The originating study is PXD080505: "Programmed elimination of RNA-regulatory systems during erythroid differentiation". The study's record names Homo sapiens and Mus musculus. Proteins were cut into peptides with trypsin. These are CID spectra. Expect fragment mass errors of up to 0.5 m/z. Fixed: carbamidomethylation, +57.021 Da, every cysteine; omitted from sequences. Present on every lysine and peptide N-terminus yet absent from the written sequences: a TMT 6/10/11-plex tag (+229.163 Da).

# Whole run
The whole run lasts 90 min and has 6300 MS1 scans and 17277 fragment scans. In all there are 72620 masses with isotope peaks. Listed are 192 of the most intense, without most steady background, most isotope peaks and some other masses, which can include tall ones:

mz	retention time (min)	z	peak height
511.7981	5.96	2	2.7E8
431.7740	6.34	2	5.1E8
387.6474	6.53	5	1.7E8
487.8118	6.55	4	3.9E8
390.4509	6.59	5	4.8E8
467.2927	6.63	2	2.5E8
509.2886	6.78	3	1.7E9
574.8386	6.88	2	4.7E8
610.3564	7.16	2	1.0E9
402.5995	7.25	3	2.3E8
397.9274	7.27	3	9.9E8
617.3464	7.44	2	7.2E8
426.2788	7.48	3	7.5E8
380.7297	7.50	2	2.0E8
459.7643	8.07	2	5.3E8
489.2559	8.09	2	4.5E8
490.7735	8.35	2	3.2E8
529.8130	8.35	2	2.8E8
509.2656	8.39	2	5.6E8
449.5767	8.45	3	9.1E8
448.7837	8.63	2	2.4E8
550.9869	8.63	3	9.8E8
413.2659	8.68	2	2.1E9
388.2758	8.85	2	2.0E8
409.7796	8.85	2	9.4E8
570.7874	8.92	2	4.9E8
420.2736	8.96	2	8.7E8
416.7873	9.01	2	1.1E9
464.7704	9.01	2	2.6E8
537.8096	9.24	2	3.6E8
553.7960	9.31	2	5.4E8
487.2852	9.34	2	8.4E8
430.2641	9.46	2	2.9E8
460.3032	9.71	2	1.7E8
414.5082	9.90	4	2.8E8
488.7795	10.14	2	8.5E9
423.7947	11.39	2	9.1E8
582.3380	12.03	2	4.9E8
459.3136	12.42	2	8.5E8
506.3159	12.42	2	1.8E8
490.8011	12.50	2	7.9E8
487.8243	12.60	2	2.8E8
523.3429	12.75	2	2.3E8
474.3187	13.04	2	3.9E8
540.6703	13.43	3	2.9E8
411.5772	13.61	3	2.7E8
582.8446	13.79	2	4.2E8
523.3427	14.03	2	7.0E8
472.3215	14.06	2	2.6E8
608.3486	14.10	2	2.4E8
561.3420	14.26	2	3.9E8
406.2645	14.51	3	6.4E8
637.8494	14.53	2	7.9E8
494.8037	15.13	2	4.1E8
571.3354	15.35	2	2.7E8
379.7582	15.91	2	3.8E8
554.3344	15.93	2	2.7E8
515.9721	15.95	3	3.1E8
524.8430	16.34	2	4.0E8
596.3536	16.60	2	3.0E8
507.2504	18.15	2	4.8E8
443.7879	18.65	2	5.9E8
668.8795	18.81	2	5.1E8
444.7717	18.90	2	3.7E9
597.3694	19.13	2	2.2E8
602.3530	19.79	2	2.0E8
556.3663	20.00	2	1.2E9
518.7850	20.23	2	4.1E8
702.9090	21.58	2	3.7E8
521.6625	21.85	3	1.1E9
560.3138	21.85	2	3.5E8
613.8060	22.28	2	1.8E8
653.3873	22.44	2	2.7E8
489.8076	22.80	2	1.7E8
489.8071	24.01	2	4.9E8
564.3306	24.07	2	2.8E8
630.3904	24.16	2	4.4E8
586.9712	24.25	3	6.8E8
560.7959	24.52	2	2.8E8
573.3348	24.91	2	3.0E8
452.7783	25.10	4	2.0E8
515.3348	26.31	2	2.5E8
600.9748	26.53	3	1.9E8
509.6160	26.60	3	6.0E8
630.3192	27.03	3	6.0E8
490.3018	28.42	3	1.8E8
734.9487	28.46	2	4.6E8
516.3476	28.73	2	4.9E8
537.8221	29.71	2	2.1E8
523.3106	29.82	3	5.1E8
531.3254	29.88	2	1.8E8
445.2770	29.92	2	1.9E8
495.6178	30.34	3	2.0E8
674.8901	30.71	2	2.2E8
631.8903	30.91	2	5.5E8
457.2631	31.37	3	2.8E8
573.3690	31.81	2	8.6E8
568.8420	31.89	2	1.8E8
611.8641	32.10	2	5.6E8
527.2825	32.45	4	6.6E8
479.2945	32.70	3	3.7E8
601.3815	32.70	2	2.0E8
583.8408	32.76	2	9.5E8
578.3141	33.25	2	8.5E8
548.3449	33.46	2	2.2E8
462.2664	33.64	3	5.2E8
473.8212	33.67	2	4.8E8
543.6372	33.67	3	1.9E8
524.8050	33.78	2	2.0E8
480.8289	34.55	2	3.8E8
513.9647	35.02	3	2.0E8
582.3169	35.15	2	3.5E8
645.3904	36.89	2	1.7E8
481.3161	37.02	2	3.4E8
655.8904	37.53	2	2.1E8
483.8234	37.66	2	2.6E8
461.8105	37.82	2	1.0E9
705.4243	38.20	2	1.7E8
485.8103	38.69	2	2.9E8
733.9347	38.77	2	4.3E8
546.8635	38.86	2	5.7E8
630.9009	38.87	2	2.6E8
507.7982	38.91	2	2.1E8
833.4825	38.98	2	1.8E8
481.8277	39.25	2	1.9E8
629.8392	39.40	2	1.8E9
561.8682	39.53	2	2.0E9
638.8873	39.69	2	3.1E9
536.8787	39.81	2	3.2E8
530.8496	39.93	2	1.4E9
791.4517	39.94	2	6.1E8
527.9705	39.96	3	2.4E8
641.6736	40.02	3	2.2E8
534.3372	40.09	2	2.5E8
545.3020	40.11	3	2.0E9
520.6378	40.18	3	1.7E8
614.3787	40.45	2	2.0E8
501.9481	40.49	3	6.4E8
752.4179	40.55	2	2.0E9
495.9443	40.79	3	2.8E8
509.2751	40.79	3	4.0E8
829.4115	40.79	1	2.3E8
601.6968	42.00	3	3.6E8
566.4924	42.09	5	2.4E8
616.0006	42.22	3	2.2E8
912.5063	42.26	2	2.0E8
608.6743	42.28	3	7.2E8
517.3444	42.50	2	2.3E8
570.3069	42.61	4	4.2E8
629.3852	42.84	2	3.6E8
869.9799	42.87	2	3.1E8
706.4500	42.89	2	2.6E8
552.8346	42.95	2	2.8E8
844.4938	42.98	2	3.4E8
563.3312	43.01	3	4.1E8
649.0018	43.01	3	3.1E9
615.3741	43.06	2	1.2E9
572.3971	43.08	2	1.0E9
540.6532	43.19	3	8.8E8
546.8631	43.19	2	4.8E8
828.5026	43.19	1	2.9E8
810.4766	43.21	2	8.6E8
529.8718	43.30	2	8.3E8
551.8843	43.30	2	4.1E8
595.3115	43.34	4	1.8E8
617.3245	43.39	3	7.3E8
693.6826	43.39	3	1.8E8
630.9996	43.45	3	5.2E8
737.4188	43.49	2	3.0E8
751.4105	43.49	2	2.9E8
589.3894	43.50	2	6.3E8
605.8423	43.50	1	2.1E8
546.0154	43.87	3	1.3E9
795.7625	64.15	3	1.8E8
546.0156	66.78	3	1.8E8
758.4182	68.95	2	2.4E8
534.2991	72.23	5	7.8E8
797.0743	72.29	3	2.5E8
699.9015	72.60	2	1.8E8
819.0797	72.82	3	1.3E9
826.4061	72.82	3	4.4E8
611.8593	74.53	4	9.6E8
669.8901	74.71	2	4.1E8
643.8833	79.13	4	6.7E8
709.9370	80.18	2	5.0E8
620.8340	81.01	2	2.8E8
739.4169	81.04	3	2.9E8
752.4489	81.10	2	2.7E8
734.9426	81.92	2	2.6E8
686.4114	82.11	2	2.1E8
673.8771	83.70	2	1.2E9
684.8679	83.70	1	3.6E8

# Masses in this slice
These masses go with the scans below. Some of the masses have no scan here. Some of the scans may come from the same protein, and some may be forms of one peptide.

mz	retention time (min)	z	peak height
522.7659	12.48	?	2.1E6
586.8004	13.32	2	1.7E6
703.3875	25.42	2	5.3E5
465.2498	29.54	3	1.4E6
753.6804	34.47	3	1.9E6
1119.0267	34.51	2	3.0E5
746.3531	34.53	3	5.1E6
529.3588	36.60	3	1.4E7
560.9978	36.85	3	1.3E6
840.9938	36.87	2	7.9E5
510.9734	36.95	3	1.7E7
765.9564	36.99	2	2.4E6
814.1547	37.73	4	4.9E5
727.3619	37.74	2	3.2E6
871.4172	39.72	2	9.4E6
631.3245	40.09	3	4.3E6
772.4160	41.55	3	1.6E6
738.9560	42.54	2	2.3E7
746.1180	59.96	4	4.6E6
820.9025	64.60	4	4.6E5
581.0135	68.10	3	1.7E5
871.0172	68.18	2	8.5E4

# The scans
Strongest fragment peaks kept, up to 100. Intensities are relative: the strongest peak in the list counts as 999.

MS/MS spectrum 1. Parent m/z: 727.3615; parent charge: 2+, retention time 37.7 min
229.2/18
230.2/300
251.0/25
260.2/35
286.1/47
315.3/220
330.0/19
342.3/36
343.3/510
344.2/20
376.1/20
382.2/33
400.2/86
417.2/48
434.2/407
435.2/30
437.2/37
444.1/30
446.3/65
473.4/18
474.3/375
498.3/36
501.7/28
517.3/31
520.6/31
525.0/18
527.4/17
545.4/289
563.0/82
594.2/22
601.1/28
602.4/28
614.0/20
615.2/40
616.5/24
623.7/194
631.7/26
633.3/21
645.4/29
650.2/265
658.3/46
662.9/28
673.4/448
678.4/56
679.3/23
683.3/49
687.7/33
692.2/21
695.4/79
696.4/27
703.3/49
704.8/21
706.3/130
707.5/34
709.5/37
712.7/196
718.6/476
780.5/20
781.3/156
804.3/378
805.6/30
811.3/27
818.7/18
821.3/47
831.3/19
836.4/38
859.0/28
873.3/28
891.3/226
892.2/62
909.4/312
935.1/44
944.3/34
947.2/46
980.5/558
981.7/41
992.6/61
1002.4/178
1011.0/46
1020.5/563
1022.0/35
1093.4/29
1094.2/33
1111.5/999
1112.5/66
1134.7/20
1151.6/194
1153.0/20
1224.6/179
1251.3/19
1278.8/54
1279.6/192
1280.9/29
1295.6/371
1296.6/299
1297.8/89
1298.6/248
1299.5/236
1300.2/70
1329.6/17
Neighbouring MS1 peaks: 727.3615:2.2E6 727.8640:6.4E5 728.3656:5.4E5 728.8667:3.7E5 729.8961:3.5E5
Labelled peaks:
m/z 286.1: y2-NH3
m/z 315.3: a1
m/z 343.3: b1
m/z 417.2: y3-NH3
m/z 434.2: y3
m/z 435.2: y3 iso1
m/z 446.3: a2
m/z 474.3: b2
m/z 527.4: b3-H2O
m/z 545.4: b3
m/z 633.3: y5-NH3
m/z 645.4: a4
m/z 650.2: y5
m/z 673.4: b4
m/z 718.6: precursor-H2O++
m/z 781.3: y6
m/z 804.3: b5
m/z 891.3: y7-H2O or b6
m/z 909.4: y7
m/z 980.5: y8
m/z 981.7: y8 iso1
m/z 1002.4: b7-H2O
m/z 1020.5: b7
m/z 1093.4: y9-H2O
m/z 1111.5: y9
m/z 1112.5: y9 iso1
m/z 1151.6: b8
m/z 1279.6: b9
Rank 1: IMAQMSEMQR
Reliability: high, 99%

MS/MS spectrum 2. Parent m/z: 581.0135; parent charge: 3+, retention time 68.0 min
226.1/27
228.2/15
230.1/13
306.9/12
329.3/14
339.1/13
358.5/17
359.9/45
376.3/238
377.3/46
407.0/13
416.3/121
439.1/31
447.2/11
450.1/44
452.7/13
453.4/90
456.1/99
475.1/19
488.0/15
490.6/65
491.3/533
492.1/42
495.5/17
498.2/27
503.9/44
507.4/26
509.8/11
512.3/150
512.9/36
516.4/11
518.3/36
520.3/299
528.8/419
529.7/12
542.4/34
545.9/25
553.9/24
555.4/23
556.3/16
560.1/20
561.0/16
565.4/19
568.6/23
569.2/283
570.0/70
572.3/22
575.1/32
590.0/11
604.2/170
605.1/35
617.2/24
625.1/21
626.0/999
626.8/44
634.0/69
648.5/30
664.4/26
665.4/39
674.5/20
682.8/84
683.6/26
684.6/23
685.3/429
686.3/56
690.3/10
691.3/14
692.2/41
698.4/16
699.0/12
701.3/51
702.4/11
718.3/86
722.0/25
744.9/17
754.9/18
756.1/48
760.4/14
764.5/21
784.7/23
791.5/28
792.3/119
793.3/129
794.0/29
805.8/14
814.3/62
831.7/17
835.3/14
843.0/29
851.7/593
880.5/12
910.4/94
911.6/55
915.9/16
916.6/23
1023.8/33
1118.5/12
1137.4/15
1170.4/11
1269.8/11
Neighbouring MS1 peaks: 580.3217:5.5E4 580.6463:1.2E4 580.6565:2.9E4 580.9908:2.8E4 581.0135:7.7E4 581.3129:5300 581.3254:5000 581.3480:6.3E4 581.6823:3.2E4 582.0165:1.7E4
Labelled peaks:
m/z 376.3: y1
m/z 377.3: y1 iso1
m/z 416.3: y5++
m/z 456.1: b6++
m/z 491.3: y2
m/z 512.3: b7++
m/z 528.8: y7++
m/z 569.2: b8++ or b3-NH3
m/z 604.2: y3
m/z 605.1: y3 iso1
m/z 626.0: b9++
m/z 685.3: b4
m/z 686.3: b4 iso1
m/z 718.3: y4
m/z 910.4: b6
m/z 911.6: b6 iso1
Rank 1: LENVPQLNLDK
Reliability: high, 99%

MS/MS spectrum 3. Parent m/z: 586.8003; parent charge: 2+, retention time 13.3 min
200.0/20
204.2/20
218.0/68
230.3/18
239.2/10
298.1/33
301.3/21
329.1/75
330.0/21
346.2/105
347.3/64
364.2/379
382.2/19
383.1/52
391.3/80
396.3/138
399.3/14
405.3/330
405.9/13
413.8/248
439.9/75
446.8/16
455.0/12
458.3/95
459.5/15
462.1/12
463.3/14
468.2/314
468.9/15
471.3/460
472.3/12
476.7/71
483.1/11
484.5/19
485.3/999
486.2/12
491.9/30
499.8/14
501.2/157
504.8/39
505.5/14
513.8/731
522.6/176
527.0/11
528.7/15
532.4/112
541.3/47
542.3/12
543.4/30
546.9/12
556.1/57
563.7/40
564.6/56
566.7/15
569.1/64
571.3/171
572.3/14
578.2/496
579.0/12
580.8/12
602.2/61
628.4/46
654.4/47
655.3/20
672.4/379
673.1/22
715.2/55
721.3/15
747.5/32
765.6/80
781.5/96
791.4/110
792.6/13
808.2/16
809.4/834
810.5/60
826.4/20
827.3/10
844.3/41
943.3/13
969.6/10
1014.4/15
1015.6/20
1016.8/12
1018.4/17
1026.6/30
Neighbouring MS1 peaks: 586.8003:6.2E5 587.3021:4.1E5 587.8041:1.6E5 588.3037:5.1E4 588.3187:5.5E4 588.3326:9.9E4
Labelled peaks:
m/z 204.2: y2
m/z 301.3: a1
m/z 329.1: b1
m/z 346.2: y3-H2O
m/z 364.2: y3
m/z 396.3: b5-H2O++
m/z 405.3: b5++
m/z 413.8: y7-H2O++
m/z 458.3: b2
m/z 485.3: b6++
m/z 501.2: y4
m/z 513.8: b7++
m/z 543.4: a3
m/z 571.3: b3
m/z 572.3: b3 iso1
m/z 578.2: precursor-H2O++
m/z 602.2: y5
m/z 654.4: b4-H2O
m/z 655.3: b4-H2O iso1
m/z 672.4: b4
m/z 715.2: y6
m/z 781.5: a5
m/z 791.4: b5-H2O
m/z 809.4: b5
m/z 810.5: b5 iso1
m/z 826.4: y7-H2O
m/z 827.3: y7-H2O iso1
m/z 844.3: y7
m/z 1026.6: b7
Rank 1: VEITHCGQ
Reliability: high, 99%

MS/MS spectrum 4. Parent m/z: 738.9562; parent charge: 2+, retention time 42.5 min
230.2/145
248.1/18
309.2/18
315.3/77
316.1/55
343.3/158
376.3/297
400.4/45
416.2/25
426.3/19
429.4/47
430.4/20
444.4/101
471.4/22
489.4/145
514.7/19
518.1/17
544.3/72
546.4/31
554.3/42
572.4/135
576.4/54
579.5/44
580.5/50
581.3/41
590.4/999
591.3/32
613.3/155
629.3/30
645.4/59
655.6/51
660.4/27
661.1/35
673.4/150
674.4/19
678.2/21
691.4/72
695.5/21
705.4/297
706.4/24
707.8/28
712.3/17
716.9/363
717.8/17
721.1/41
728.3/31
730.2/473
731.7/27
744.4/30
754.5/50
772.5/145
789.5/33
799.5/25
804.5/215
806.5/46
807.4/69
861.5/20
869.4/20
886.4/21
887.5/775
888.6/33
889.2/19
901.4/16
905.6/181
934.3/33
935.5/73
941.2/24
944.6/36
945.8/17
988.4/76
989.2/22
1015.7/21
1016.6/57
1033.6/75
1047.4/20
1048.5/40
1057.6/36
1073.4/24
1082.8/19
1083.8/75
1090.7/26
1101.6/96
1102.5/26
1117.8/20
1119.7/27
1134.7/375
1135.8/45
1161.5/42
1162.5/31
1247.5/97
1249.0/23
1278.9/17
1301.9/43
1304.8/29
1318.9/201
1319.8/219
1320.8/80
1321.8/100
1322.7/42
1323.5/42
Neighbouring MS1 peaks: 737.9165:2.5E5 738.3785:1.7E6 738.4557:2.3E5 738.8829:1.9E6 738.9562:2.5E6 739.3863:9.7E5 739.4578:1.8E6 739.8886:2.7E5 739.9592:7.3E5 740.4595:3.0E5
Labelled peaks:
m/z 315.3: a1
m/z 343.3: b1
m/z 376.3: y1
m/z 416.2: a2
m/z 426.3: b2-H2O
m/z 444.4: b2 or y6-H2O++
m/z 471.4: y2-H2O
m/z 489.4: y2
m/z 544.3: a3
m/z 554.3: b3-H2O
m/z 572.4: b3
m/z 590.4: y3
m/z 591.3: y3 iso1
m/z 645.4: a4
m/z 673.4: b4
m/z 674.4: b4 iso1
m/z 705.4: y4
m/z 706.4: y4 iso1
m/z 730.2: precursor-H2O++
m/z 744.4: a5
m/z 754.5: b5-H2O
m/z 772.5: b5
m/z 804.5: y5
m/z 887.5: b6
m/z 888.6: b6 iso1
m/z 905.6: y6
m/z 1015.7: y7-H2O
m/z 1016.6: y7-NH3
m/z 1033.6: y7
m/z 1101.6: b8
m/z 1102.5: b8 iso1
m/z 1134.7: y8
m/z 1135.8: y8 iso1
Rank 1: LTQTVDTLK
Reliability: high, 99%

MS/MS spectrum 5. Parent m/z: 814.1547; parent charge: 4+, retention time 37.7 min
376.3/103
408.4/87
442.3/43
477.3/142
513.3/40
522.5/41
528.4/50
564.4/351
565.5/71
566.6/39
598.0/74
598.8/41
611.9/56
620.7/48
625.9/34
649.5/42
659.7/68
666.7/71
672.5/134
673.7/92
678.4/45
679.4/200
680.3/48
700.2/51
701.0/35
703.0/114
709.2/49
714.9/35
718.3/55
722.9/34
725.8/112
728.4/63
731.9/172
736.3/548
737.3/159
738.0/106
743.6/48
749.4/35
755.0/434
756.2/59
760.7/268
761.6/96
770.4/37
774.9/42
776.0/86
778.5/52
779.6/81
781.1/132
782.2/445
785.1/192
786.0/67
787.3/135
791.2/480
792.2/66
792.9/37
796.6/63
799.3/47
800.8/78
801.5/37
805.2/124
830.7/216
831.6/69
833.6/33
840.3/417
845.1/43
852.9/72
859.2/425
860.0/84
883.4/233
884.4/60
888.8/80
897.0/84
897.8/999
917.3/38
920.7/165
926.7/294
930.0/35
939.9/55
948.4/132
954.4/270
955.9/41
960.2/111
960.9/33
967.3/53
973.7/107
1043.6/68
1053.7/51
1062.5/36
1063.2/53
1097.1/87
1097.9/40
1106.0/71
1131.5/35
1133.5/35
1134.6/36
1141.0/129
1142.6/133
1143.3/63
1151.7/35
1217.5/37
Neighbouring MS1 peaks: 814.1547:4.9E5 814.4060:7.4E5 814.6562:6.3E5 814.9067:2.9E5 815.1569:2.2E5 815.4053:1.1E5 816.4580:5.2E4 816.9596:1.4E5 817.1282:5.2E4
Labelled peaks:
m/z 376.3: y1
m/z 408.4: b3++
m/z 477.3: y2
m/z 564.4: y3
m/z 565.5: y3 iso1
m/z 672.5: a2
m/z 679.4: y4
m/z 680.3: y4 iso1
m/z 736.3: y5
m/z 737.3: y5 iso1
m/z 738.0: b15+++
m/z 791.2: b16+++
m/z 840.3: b17+++
m/z 859.2: b18+++
m/z 883.4: y6
m/z 884.4: y6 iso1
m/z 897.8: b19+++
m/z 960.2: b21+++
m/z 1062.5: b14++
m/z 1097.1: b15-H2O++
m/z 1106.0: b15++
m/z 1217.5: y9
Rank 1: LKDELHHSGWNTCSSCFGDSTK
Reliability: high, 99%

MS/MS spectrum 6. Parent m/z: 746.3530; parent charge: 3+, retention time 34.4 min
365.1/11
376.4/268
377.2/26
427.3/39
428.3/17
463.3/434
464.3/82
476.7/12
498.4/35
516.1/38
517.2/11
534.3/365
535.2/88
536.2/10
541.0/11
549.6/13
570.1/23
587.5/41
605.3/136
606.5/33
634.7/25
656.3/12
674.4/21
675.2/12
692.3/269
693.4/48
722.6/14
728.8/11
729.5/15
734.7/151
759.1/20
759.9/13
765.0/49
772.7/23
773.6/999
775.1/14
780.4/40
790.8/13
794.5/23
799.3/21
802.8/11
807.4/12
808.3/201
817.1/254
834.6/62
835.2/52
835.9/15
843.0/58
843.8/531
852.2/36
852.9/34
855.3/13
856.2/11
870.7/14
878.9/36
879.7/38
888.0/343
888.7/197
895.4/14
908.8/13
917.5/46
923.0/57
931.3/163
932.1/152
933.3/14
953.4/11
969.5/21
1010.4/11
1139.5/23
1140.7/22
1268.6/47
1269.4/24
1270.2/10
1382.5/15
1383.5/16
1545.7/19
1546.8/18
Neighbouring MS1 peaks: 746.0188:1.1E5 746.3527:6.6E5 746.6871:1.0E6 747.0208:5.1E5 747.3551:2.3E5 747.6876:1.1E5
Labelled peaks:
m/z 376.4: y1
m/z 377.2: y1 iso1
m/z 463.3: y2
m/z 534.3: y3
m/z 605.3: y4
m/z 606.5: y4 iso1
m/z 634.7: b9++
m/z 674.4: y5-H2O
m/z 692.3: y5 or b10++
m/z 773.6: b11++
m/z 780.4: b5
m/z 817.1: b12++
m/z 888.0: b14++
m/z 931.3: b15++
m/z 969.5: y7
m/z 1139.5: b8
m/z 1268.6: b9
m/z 1269.4: b9 iso1
m/z 1545.7: b11
m/z 1546.8: b11 iso1
Rank 1: SFANMDDEENYSAASK
Reliability: high, 99%

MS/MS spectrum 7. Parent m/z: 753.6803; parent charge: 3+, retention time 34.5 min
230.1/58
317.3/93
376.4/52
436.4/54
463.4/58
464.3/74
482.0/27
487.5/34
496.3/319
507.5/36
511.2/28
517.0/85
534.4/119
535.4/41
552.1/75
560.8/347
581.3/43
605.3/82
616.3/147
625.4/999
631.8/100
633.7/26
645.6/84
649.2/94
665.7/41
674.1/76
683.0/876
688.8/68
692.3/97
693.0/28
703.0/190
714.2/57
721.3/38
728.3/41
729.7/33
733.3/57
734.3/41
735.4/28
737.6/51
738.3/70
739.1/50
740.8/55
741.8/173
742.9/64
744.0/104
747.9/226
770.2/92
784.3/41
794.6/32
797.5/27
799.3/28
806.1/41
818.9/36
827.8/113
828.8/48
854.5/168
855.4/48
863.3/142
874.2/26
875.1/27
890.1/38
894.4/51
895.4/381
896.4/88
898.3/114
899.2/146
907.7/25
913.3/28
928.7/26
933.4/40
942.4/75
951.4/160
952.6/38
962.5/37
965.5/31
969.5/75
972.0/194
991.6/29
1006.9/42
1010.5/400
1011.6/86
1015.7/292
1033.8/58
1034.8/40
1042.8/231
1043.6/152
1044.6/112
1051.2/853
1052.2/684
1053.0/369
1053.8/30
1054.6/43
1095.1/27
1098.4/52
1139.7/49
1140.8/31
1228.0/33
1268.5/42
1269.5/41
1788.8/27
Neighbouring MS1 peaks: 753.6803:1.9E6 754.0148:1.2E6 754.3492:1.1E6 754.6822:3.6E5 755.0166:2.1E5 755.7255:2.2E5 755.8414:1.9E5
Labelled peaks: no ion series assigned
Rank 1: no confident match

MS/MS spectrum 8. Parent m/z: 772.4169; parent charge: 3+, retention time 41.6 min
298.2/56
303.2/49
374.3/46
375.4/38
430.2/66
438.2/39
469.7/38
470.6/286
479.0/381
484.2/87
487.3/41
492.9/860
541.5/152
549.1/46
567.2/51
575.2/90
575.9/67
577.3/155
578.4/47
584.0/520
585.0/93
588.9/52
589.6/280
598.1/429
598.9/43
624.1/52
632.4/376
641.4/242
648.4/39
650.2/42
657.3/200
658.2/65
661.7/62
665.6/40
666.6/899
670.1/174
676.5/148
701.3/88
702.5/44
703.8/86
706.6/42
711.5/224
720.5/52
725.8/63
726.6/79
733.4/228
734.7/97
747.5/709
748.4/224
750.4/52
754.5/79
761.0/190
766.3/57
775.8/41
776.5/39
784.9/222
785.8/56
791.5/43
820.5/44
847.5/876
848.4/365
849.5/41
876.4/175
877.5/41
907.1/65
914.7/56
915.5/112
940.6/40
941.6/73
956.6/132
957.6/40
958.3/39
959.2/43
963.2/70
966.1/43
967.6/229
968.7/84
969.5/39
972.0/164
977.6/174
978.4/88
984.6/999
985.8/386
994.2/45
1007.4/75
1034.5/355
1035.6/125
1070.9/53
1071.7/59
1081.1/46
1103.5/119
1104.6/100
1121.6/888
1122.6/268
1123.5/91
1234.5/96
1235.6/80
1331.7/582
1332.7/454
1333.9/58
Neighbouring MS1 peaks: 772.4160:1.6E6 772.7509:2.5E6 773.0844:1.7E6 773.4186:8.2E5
Labelled peaks:
m/z 303.2: y2
m/z 374.3: y3
m/z 430.2: b2
m/z 487.3: y4
m/z 492.9: b7++
m/z 541.5: b8++
m/z 577.3: b3
m/z 578.4: b3 iso1
m/z 598.1: b9++
m/z 632.4: y5-H2O or b10-H2O++
m/z 641.4: b10++
m/z 657.3: y12-H2O++
m/z 666.6: y12++
m/z 670.1: b11++
m/z 676.5: b4
m/z 711.5: b12-H2O++
m/z 720.5: b12++
m/z 733.4: b5
m/z 734.7: y13++
m/z 747.5: y6
m/z 748.4: y6 iso1
m/z 784.9: b13++
m/z 820.5: y15++
m/z 847.5: b6
m/z 848.4: b6 iso1
m/z 876.4: y7
m/z 877.5: y7 iso1
m/z 956.6: a7
m/z 967.6: b7-NH3
m/z 968.7: b7-NH3 iso1
m/z 972.0: b16++
m/z 977.6: y8
m/z 978.4: y8 iso1
m/z 984.6: b7
m/z 985.8: b7 iso1
m/z 1034.5: y9
m/z 1035.6: y9 iso1
m/z 1121.6: y10
m/z 1122.6: y10 iso1
m/z 1234.5: y11
m/z 1235.6: y11 iso1
m/z 1331.7: y12
m/z 1332.7: y12 iso1
Rank 1: TVFVGNHPISGTEPYIAQR
Reliability: high, 99%

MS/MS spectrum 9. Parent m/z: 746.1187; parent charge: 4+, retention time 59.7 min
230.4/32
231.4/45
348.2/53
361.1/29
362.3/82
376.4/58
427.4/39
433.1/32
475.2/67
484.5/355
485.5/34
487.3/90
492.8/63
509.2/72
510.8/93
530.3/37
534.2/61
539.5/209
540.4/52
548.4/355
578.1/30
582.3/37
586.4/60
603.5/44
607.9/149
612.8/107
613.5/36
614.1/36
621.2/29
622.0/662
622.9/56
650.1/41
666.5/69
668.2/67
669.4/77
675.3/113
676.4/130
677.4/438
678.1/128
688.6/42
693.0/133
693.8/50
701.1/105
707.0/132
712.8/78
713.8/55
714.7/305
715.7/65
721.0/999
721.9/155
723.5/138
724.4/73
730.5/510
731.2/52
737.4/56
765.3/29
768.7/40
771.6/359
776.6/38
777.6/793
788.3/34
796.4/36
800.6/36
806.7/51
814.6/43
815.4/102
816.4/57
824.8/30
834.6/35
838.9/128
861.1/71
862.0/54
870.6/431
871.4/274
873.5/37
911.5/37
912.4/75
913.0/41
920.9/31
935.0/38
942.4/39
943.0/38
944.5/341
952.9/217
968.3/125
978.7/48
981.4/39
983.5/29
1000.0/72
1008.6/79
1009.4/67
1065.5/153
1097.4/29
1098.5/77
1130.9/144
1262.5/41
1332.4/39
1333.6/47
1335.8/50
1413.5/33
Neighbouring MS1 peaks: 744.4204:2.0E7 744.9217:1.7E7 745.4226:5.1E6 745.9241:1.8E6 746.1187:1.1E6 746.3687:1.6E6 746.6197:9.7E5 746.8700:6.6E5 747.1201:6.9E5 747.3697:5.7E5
Labelled peaks:
m/z 362.3: b4++
m/z 376.4: y1
m/z 484.5: b6++
m/z 487.3: b2
m/z 510.8: y6++
m/z 539.5: y7++ or b7-H2O++
m/z 548.4: b7++
m/z 586.4: b3
m/z 622.0: b8++
m/z 677.4: y9++
m/z 707.0: b15+++
m/z 714.7: b9++
m/z 721.0: y10++
m/z 723.5: b4
m/z 724.4: b4 iso1
m/z 771.6: b10++
m/z 777.6: y11++
m/z 870.6: y12++
m/z 952.9: b13++
m/z 981.4: b14++
m/z 1065.5: y15++
Rank 1: EQVHEDQFWLSFEGRPM[+15.9949]EDK
Reliability: high, 99%

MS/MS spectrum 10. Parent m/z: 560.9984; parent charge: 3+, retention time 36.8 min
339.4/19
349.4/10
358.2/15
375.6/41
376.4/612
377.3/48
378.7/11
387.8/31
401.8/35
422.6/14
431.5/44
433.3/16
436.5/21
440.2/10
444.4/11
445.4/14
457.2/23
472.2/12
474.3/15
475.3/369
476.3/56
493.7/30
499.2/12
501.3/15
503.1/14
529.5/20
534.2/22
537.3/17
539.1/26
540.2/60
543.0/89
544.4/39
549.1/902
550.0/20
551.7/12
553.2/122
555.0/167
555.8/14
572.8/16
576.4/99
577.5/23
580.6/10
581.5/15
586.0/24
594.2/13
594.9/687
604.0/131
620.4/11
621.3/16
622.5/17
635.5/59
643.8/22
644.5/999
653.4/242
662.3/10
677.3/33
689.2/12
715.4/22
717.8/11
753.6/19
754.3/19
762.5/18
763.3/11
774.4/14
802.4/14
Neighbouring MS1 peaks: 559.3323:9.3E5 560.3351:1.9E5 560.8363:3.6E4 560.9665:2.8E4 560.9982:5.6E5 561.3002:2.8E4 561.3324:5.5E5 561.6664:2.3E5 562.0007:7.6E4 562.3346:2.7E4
Labelled peaks:
m/z 376.4: y1
m/z 377.3: y1 iso1
m/z 401.8: b6++
m/z 475.3: y2
m/z 476.3: y2 iso1
m/z 553.2: b9++
m/z 555.0: precursor-H2O+++
m/z 576.4: y3
m/z 577.5: y3 iso1
m/z 594.9: b10-H2O++
m/z 604.0: b10++
m/z 644.5: b4
m/z 653.4: b11++
m/z 677.3: y4
m/z 715.4: b5
Rank 1: TLISASSDTTVK
Reliability: high, 99%

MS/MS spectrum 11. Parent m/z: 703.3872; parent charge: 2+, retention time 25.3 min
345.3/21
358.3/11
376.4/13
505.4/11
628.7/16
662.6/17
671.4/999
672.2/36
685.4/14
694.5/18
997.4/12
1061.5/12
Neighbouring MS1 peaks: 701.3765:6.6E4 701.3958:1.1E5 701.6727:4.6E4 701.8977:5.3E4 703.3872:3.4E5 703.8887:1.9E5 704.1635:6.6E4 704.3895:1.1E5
Labelled peaks:
m/z 345.3: y3
m/z 358.3: b1
Rank 1: QM[+15.9949]SLGAVEAVR
Reliability: fairly high, 85%
Also possible: none of these - very low, 15%

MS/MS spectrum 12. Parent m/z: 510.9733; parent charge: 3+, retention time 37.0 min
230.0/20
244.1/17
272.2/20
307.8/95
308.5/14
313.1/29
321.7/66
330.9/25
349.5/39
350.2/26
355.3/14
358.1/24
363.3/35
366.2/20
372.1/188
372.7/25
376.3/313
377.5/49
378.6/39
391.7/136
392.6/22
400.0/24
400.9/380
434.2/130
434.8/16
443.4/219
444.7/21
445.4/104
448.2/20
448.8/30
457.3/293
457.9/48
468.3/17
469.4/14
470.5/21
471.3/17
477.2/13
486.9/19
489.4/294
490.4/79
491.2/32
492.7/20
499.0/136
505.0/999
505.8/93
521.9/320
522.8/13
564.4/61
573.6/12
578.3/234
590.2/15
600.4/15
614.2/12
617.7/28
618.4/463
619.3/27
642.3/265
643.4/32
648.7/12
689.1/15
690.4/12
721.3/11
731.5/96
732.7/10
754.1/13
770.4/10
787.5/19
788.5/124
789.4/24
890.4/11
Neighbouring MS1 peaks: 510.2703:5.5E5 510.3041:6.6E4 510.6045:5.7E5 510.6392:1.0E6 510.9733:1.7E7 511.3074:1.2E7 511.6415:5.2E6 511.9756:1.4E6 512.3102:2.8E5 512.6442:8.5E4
Labelled peaks:
m/z 321.7: b3++
m/z 363.3: b4-H2O++
m/z 372.1: b4++
m/z 376.3: y1
m/z 377.5: y1 iso1
m/z 391.7: b5-H2O++
m/z 400.9: b5++
m/z 445.4: y6++
m/z 457.3: b6++
m/z 489.4: y2
m/z 490.4: y2 iso1
m/z 505.0: precursor-H2O+++
m/z 521.9: b7++
m/z 578.3: b8++
m/z 618.4: y3
m/z 619.3: y3 iso1
m/z 642.3: b3
m/z 643.4: b3 iso1
m/z 731.5: y4
m/z 732.7: y4 iso1
m/z 788.5: y5
m/z 789.4: y5 iso1
Rank 1: QFHTGIEIK
Reliability: high, 99%

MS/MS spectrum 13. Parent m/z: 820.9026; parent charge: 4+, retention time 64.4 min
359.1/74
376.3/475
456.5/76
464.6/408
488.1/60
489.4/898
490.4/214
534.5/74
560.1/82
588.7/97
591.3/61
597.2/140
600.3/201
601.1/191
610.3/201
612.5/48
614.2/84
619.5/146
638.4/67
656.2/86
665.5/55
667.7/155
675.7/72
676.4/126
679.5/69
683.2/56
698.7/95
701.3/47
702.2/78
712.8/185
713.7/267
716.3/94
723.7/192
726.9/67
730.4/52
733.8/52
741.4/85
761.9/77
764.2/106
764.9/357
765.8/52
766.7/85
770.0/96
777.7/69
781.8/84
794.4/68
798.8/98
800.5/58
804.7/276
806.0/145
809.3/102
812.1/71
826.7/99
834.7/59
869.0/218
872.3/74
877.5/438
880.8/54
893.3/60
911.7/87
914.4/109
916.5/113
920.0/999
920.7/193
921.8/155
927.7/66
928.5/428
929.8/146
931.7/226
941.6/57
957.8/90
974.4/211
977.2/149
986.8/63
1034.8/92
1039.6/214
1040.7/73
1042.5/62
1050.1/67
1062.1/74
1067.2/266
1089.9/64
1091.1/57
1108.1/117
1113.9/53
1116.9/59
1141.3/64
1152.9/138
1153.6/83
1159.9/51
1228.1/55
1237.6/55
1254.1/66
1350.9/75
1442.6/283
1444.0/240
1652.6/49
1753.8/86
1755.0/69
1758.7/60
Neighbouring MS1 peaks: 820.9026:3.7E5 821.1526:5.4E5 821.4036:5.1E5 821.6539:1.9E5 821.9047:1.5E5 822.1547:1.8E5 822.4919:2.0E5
Labelled peaks:
m/z 376.3: y1
m/z 489.4: y2
m/z 490.4: y2 iso1
m/z 614.2: b9++
m/z 806.0: y12-H2O++
m/z 877.5: b14++
m/z 920.0: y14++
m/z 928.5: y6
m/z 977.2: y15++
m/z 1039.6: y7-NH3
m/z 1040.7: y7-NH3 iso1
m/z 1442.6: b11
m/z 1652.6: b13
m/z 1753.8: b14
Rank 1: ASGDYDNDCTNPITPLCTQPDQVIK
Reliability: high, 99%

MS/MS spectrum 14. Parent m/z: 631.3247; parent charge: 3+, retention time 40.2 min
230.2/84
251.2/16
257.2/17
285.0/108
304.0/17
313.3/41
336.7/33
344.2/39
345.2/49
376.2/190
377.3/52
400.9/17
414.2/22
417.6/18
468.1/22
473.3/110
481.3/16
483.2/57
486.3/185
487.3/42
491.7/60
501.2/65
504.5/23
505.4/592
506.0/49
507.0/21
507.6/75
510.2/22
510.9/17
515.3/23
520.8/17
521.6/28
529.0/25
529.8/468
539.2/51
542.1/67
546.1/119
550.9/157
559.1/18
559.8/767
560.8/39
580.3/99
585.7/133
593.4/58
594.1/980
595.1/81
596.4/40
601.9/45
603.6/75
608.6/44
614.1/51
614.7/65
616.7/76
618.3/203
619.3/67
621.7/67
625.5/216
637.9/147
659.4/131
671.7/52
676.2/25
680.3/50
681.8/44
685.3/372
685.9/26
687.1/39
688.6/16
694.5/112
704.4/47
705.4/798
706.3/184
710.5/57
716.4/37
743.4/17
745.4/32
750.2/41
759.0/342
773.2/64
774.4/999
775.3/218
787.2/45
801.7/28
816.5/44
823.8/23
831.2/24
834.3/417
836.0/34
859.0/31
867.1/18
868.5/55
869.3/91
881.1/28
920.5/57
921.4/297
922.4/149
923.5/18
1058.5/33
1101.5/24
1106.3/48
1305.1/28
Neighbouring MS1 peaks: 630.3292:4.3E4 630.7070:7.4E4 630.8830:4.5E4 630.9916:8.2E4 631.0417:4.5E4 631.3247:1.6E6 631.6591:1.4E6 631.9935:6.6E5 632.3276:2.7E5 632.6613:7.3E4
Labelled peaks:
m/z 344.2: b1
m/z 376.2: y1
m/z 377.3: y1 iso1
m/z 473.3: b2
m/z 486.3: y6++
m/z 505.4: y2
m/z 529.8: b6++
m/z 550.9: y7-H2O++
m/z 559.8: y7++
m/z 585.7: b7-NH3++ or b7-H2O++
m/z 594.1: b7++
m/z 618.3: y3
m/z 619.3: y3 iso1
m/z 625.5: precursor-H2O+++
m/z 637.9: b8++
m/z 659.4: b3
m/z 685.3: b9-H2O++
m/z 694.5: b9++
m/z 705.4: y4
m/z 706.3: y4 iso1
m/z 710.5: y9++
m/z 759.0: b10++
m/z 774.4: b4
m/z 775.3: b4 iso1
m/z 816.5: y5-H2O
m/z 834.3: y5
m/z 921.4: b5
m/z 922.4: b5 iso1
m/z 1058.5: b6
Rank 1: NEWDFHESLEK
Reliability: high, 99%

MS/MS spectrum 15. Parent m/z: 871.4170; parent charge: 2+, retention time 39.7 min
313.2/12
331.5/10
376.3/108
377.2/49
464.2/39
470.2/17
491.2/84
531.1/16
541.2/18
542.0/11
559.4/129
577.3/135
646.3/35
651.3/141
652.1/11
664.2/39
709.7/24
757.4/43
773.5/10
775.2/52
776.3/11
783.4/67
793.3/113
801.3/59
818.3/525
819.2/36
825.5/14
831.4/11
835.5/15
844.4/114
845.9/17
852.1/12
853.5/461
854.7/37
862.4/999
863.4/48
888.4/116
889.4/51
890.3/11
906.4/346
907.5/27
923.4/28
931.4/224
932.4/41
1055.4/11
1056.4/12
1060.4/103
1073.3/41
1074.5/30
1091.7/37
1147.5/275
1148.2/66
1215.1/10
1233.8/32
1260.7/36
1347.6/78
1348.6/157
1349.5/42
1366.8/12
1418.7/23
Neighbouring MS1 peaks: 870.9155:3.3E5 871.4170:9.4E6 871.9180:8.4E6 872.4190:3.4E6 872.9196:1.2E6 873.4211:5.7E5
Labelled peaks: no ion series assigned
Rank 1: no confident match

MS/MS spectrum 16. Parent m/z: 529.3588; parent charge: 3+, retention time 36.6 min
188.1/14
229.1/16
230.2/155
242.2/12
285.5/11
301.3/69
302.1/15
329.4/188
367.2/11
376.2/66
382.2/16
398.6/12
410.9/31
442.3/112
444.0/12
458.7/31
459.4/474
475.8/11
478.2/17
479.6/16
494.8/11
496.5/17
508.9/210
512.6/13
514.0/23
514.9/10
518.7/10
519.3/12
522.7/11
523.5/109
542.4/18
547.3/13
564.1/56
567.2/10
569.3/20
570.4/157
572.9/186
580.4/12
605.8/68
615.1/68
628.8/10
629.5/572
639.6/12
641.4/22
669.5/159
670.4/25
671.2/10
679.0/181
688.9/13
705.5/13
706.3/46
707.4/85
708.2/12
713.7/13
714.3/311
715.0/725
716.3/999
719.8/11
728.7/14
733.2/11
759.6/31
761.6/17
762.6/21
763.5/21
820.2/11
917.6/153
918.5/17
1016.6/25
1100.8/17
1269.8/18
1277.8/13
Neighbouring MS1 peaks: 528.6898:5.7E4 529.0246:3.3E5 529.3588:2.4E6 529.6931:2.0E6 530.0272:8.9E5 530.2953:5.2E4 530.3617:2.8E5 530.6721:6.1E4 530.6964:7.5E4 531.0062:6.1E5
Labelled peaks:
m/z 301.3: a1
m/z 329.4: b1
m/z 376.2: y1
m/z 410.9: y3++
m/z 442.3: b2
m/z 459.4: y4++
m/z 508.9: y5++
m/z 523.5: precursor-H2O+++
m/z 564.1: y6-H2O++
m/z 570.4: b3
m/z 572.9: y6++
m/z 629.5: y7++
m/z 669.5: b4
m/z 670.4: b4 iso1
m/z 917.6: y4
m/z 918.5: y4 iso1
m/z 1016.6: y5
Rank 1: VIQVPSKK
Reliability: high, 99%

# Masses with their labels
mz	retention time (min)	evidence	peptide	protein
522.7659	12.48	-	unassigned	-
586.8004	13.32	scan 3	VEITHCGQ	Ago2
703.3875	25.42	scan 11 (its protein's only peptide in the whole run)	QM[+15.9949]SLGAVEAVR	Slc25a39 (rests on one peptide)
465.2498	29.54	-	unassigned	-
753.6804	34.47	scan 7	unassigned	-
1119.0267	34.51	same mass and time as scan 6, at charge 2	SFANMDDEENYSAASK	Zw10
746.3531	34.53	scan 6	SFANMDDEENYSAASK	Zw10
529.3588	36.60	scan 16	VIQVPSKK	Selenbp1 (or a close relative)
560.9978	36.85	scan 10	TLISASSDTTVK	Wdr48
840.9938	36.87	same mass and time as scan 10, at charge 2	TLISASSDTTVK	Wdr48
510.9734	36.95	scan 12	QFHTGIEIK	Ago2
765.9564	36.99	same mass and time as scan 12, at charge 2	QFHTGIEIK	Ago2
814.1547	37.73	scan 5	LKDELHHSGWNTCSSCFGDSTK	Selenbp1 (or a close relative)
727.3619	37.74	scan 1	IMAQMSEMQR	Ubr2
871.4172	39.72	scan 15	unassigned	-
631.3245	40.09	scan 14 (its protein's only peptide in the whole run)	NEWDFHESLEK	Pla2g4c (rests on one peptide)
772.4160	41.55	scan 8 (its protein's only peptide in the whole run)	TVFVGNHPISGTEPYIAQR	Atp11c (rests on one peptide)
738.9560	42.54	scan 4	LTQTVDTLK	Isg15
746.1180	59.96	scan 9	EQVHEDQFWLSFEGRPM[+15.9949]EDK	Isg15
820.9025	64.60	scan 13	ASGDYDNDCTNPITPLCTQPDQVIK	Wdr48
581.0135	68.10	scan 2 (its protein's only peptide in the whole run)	LENVPQLNLDK	Parg (rests on one peptide)
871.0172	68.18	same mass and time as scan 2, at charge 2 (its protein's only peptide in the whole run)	LENVPQLNLDK	Parg (rests on one peptide)

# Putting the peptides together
- Scans 3 and 12: 2 peptides of Protein argonaute-2 (Ago2, Q8CJG0). These scans cover residues 268-275 and 442-450 of its 860 residues.
- Scans 4 and 9: 2 peptides of Ubiquitin-like protein ISG15 (Isg15, Q64339). These scans cover residues 98-106 and 113-132 of its 161 residues.
- Scans 5 and 16: 2 peptides of Methanethiol oxidase (Selenbp1, P17563). These scans cover residues 68-89 and 290-297 of its 472 residues. Each could also come from a close relative.
- Scans 10 and 13: 2 peptides of WD repeat-containing protein 48 (Wdr48, Q8BH57). These scans cover residues 89-100 and 334-358 of its 676 residues.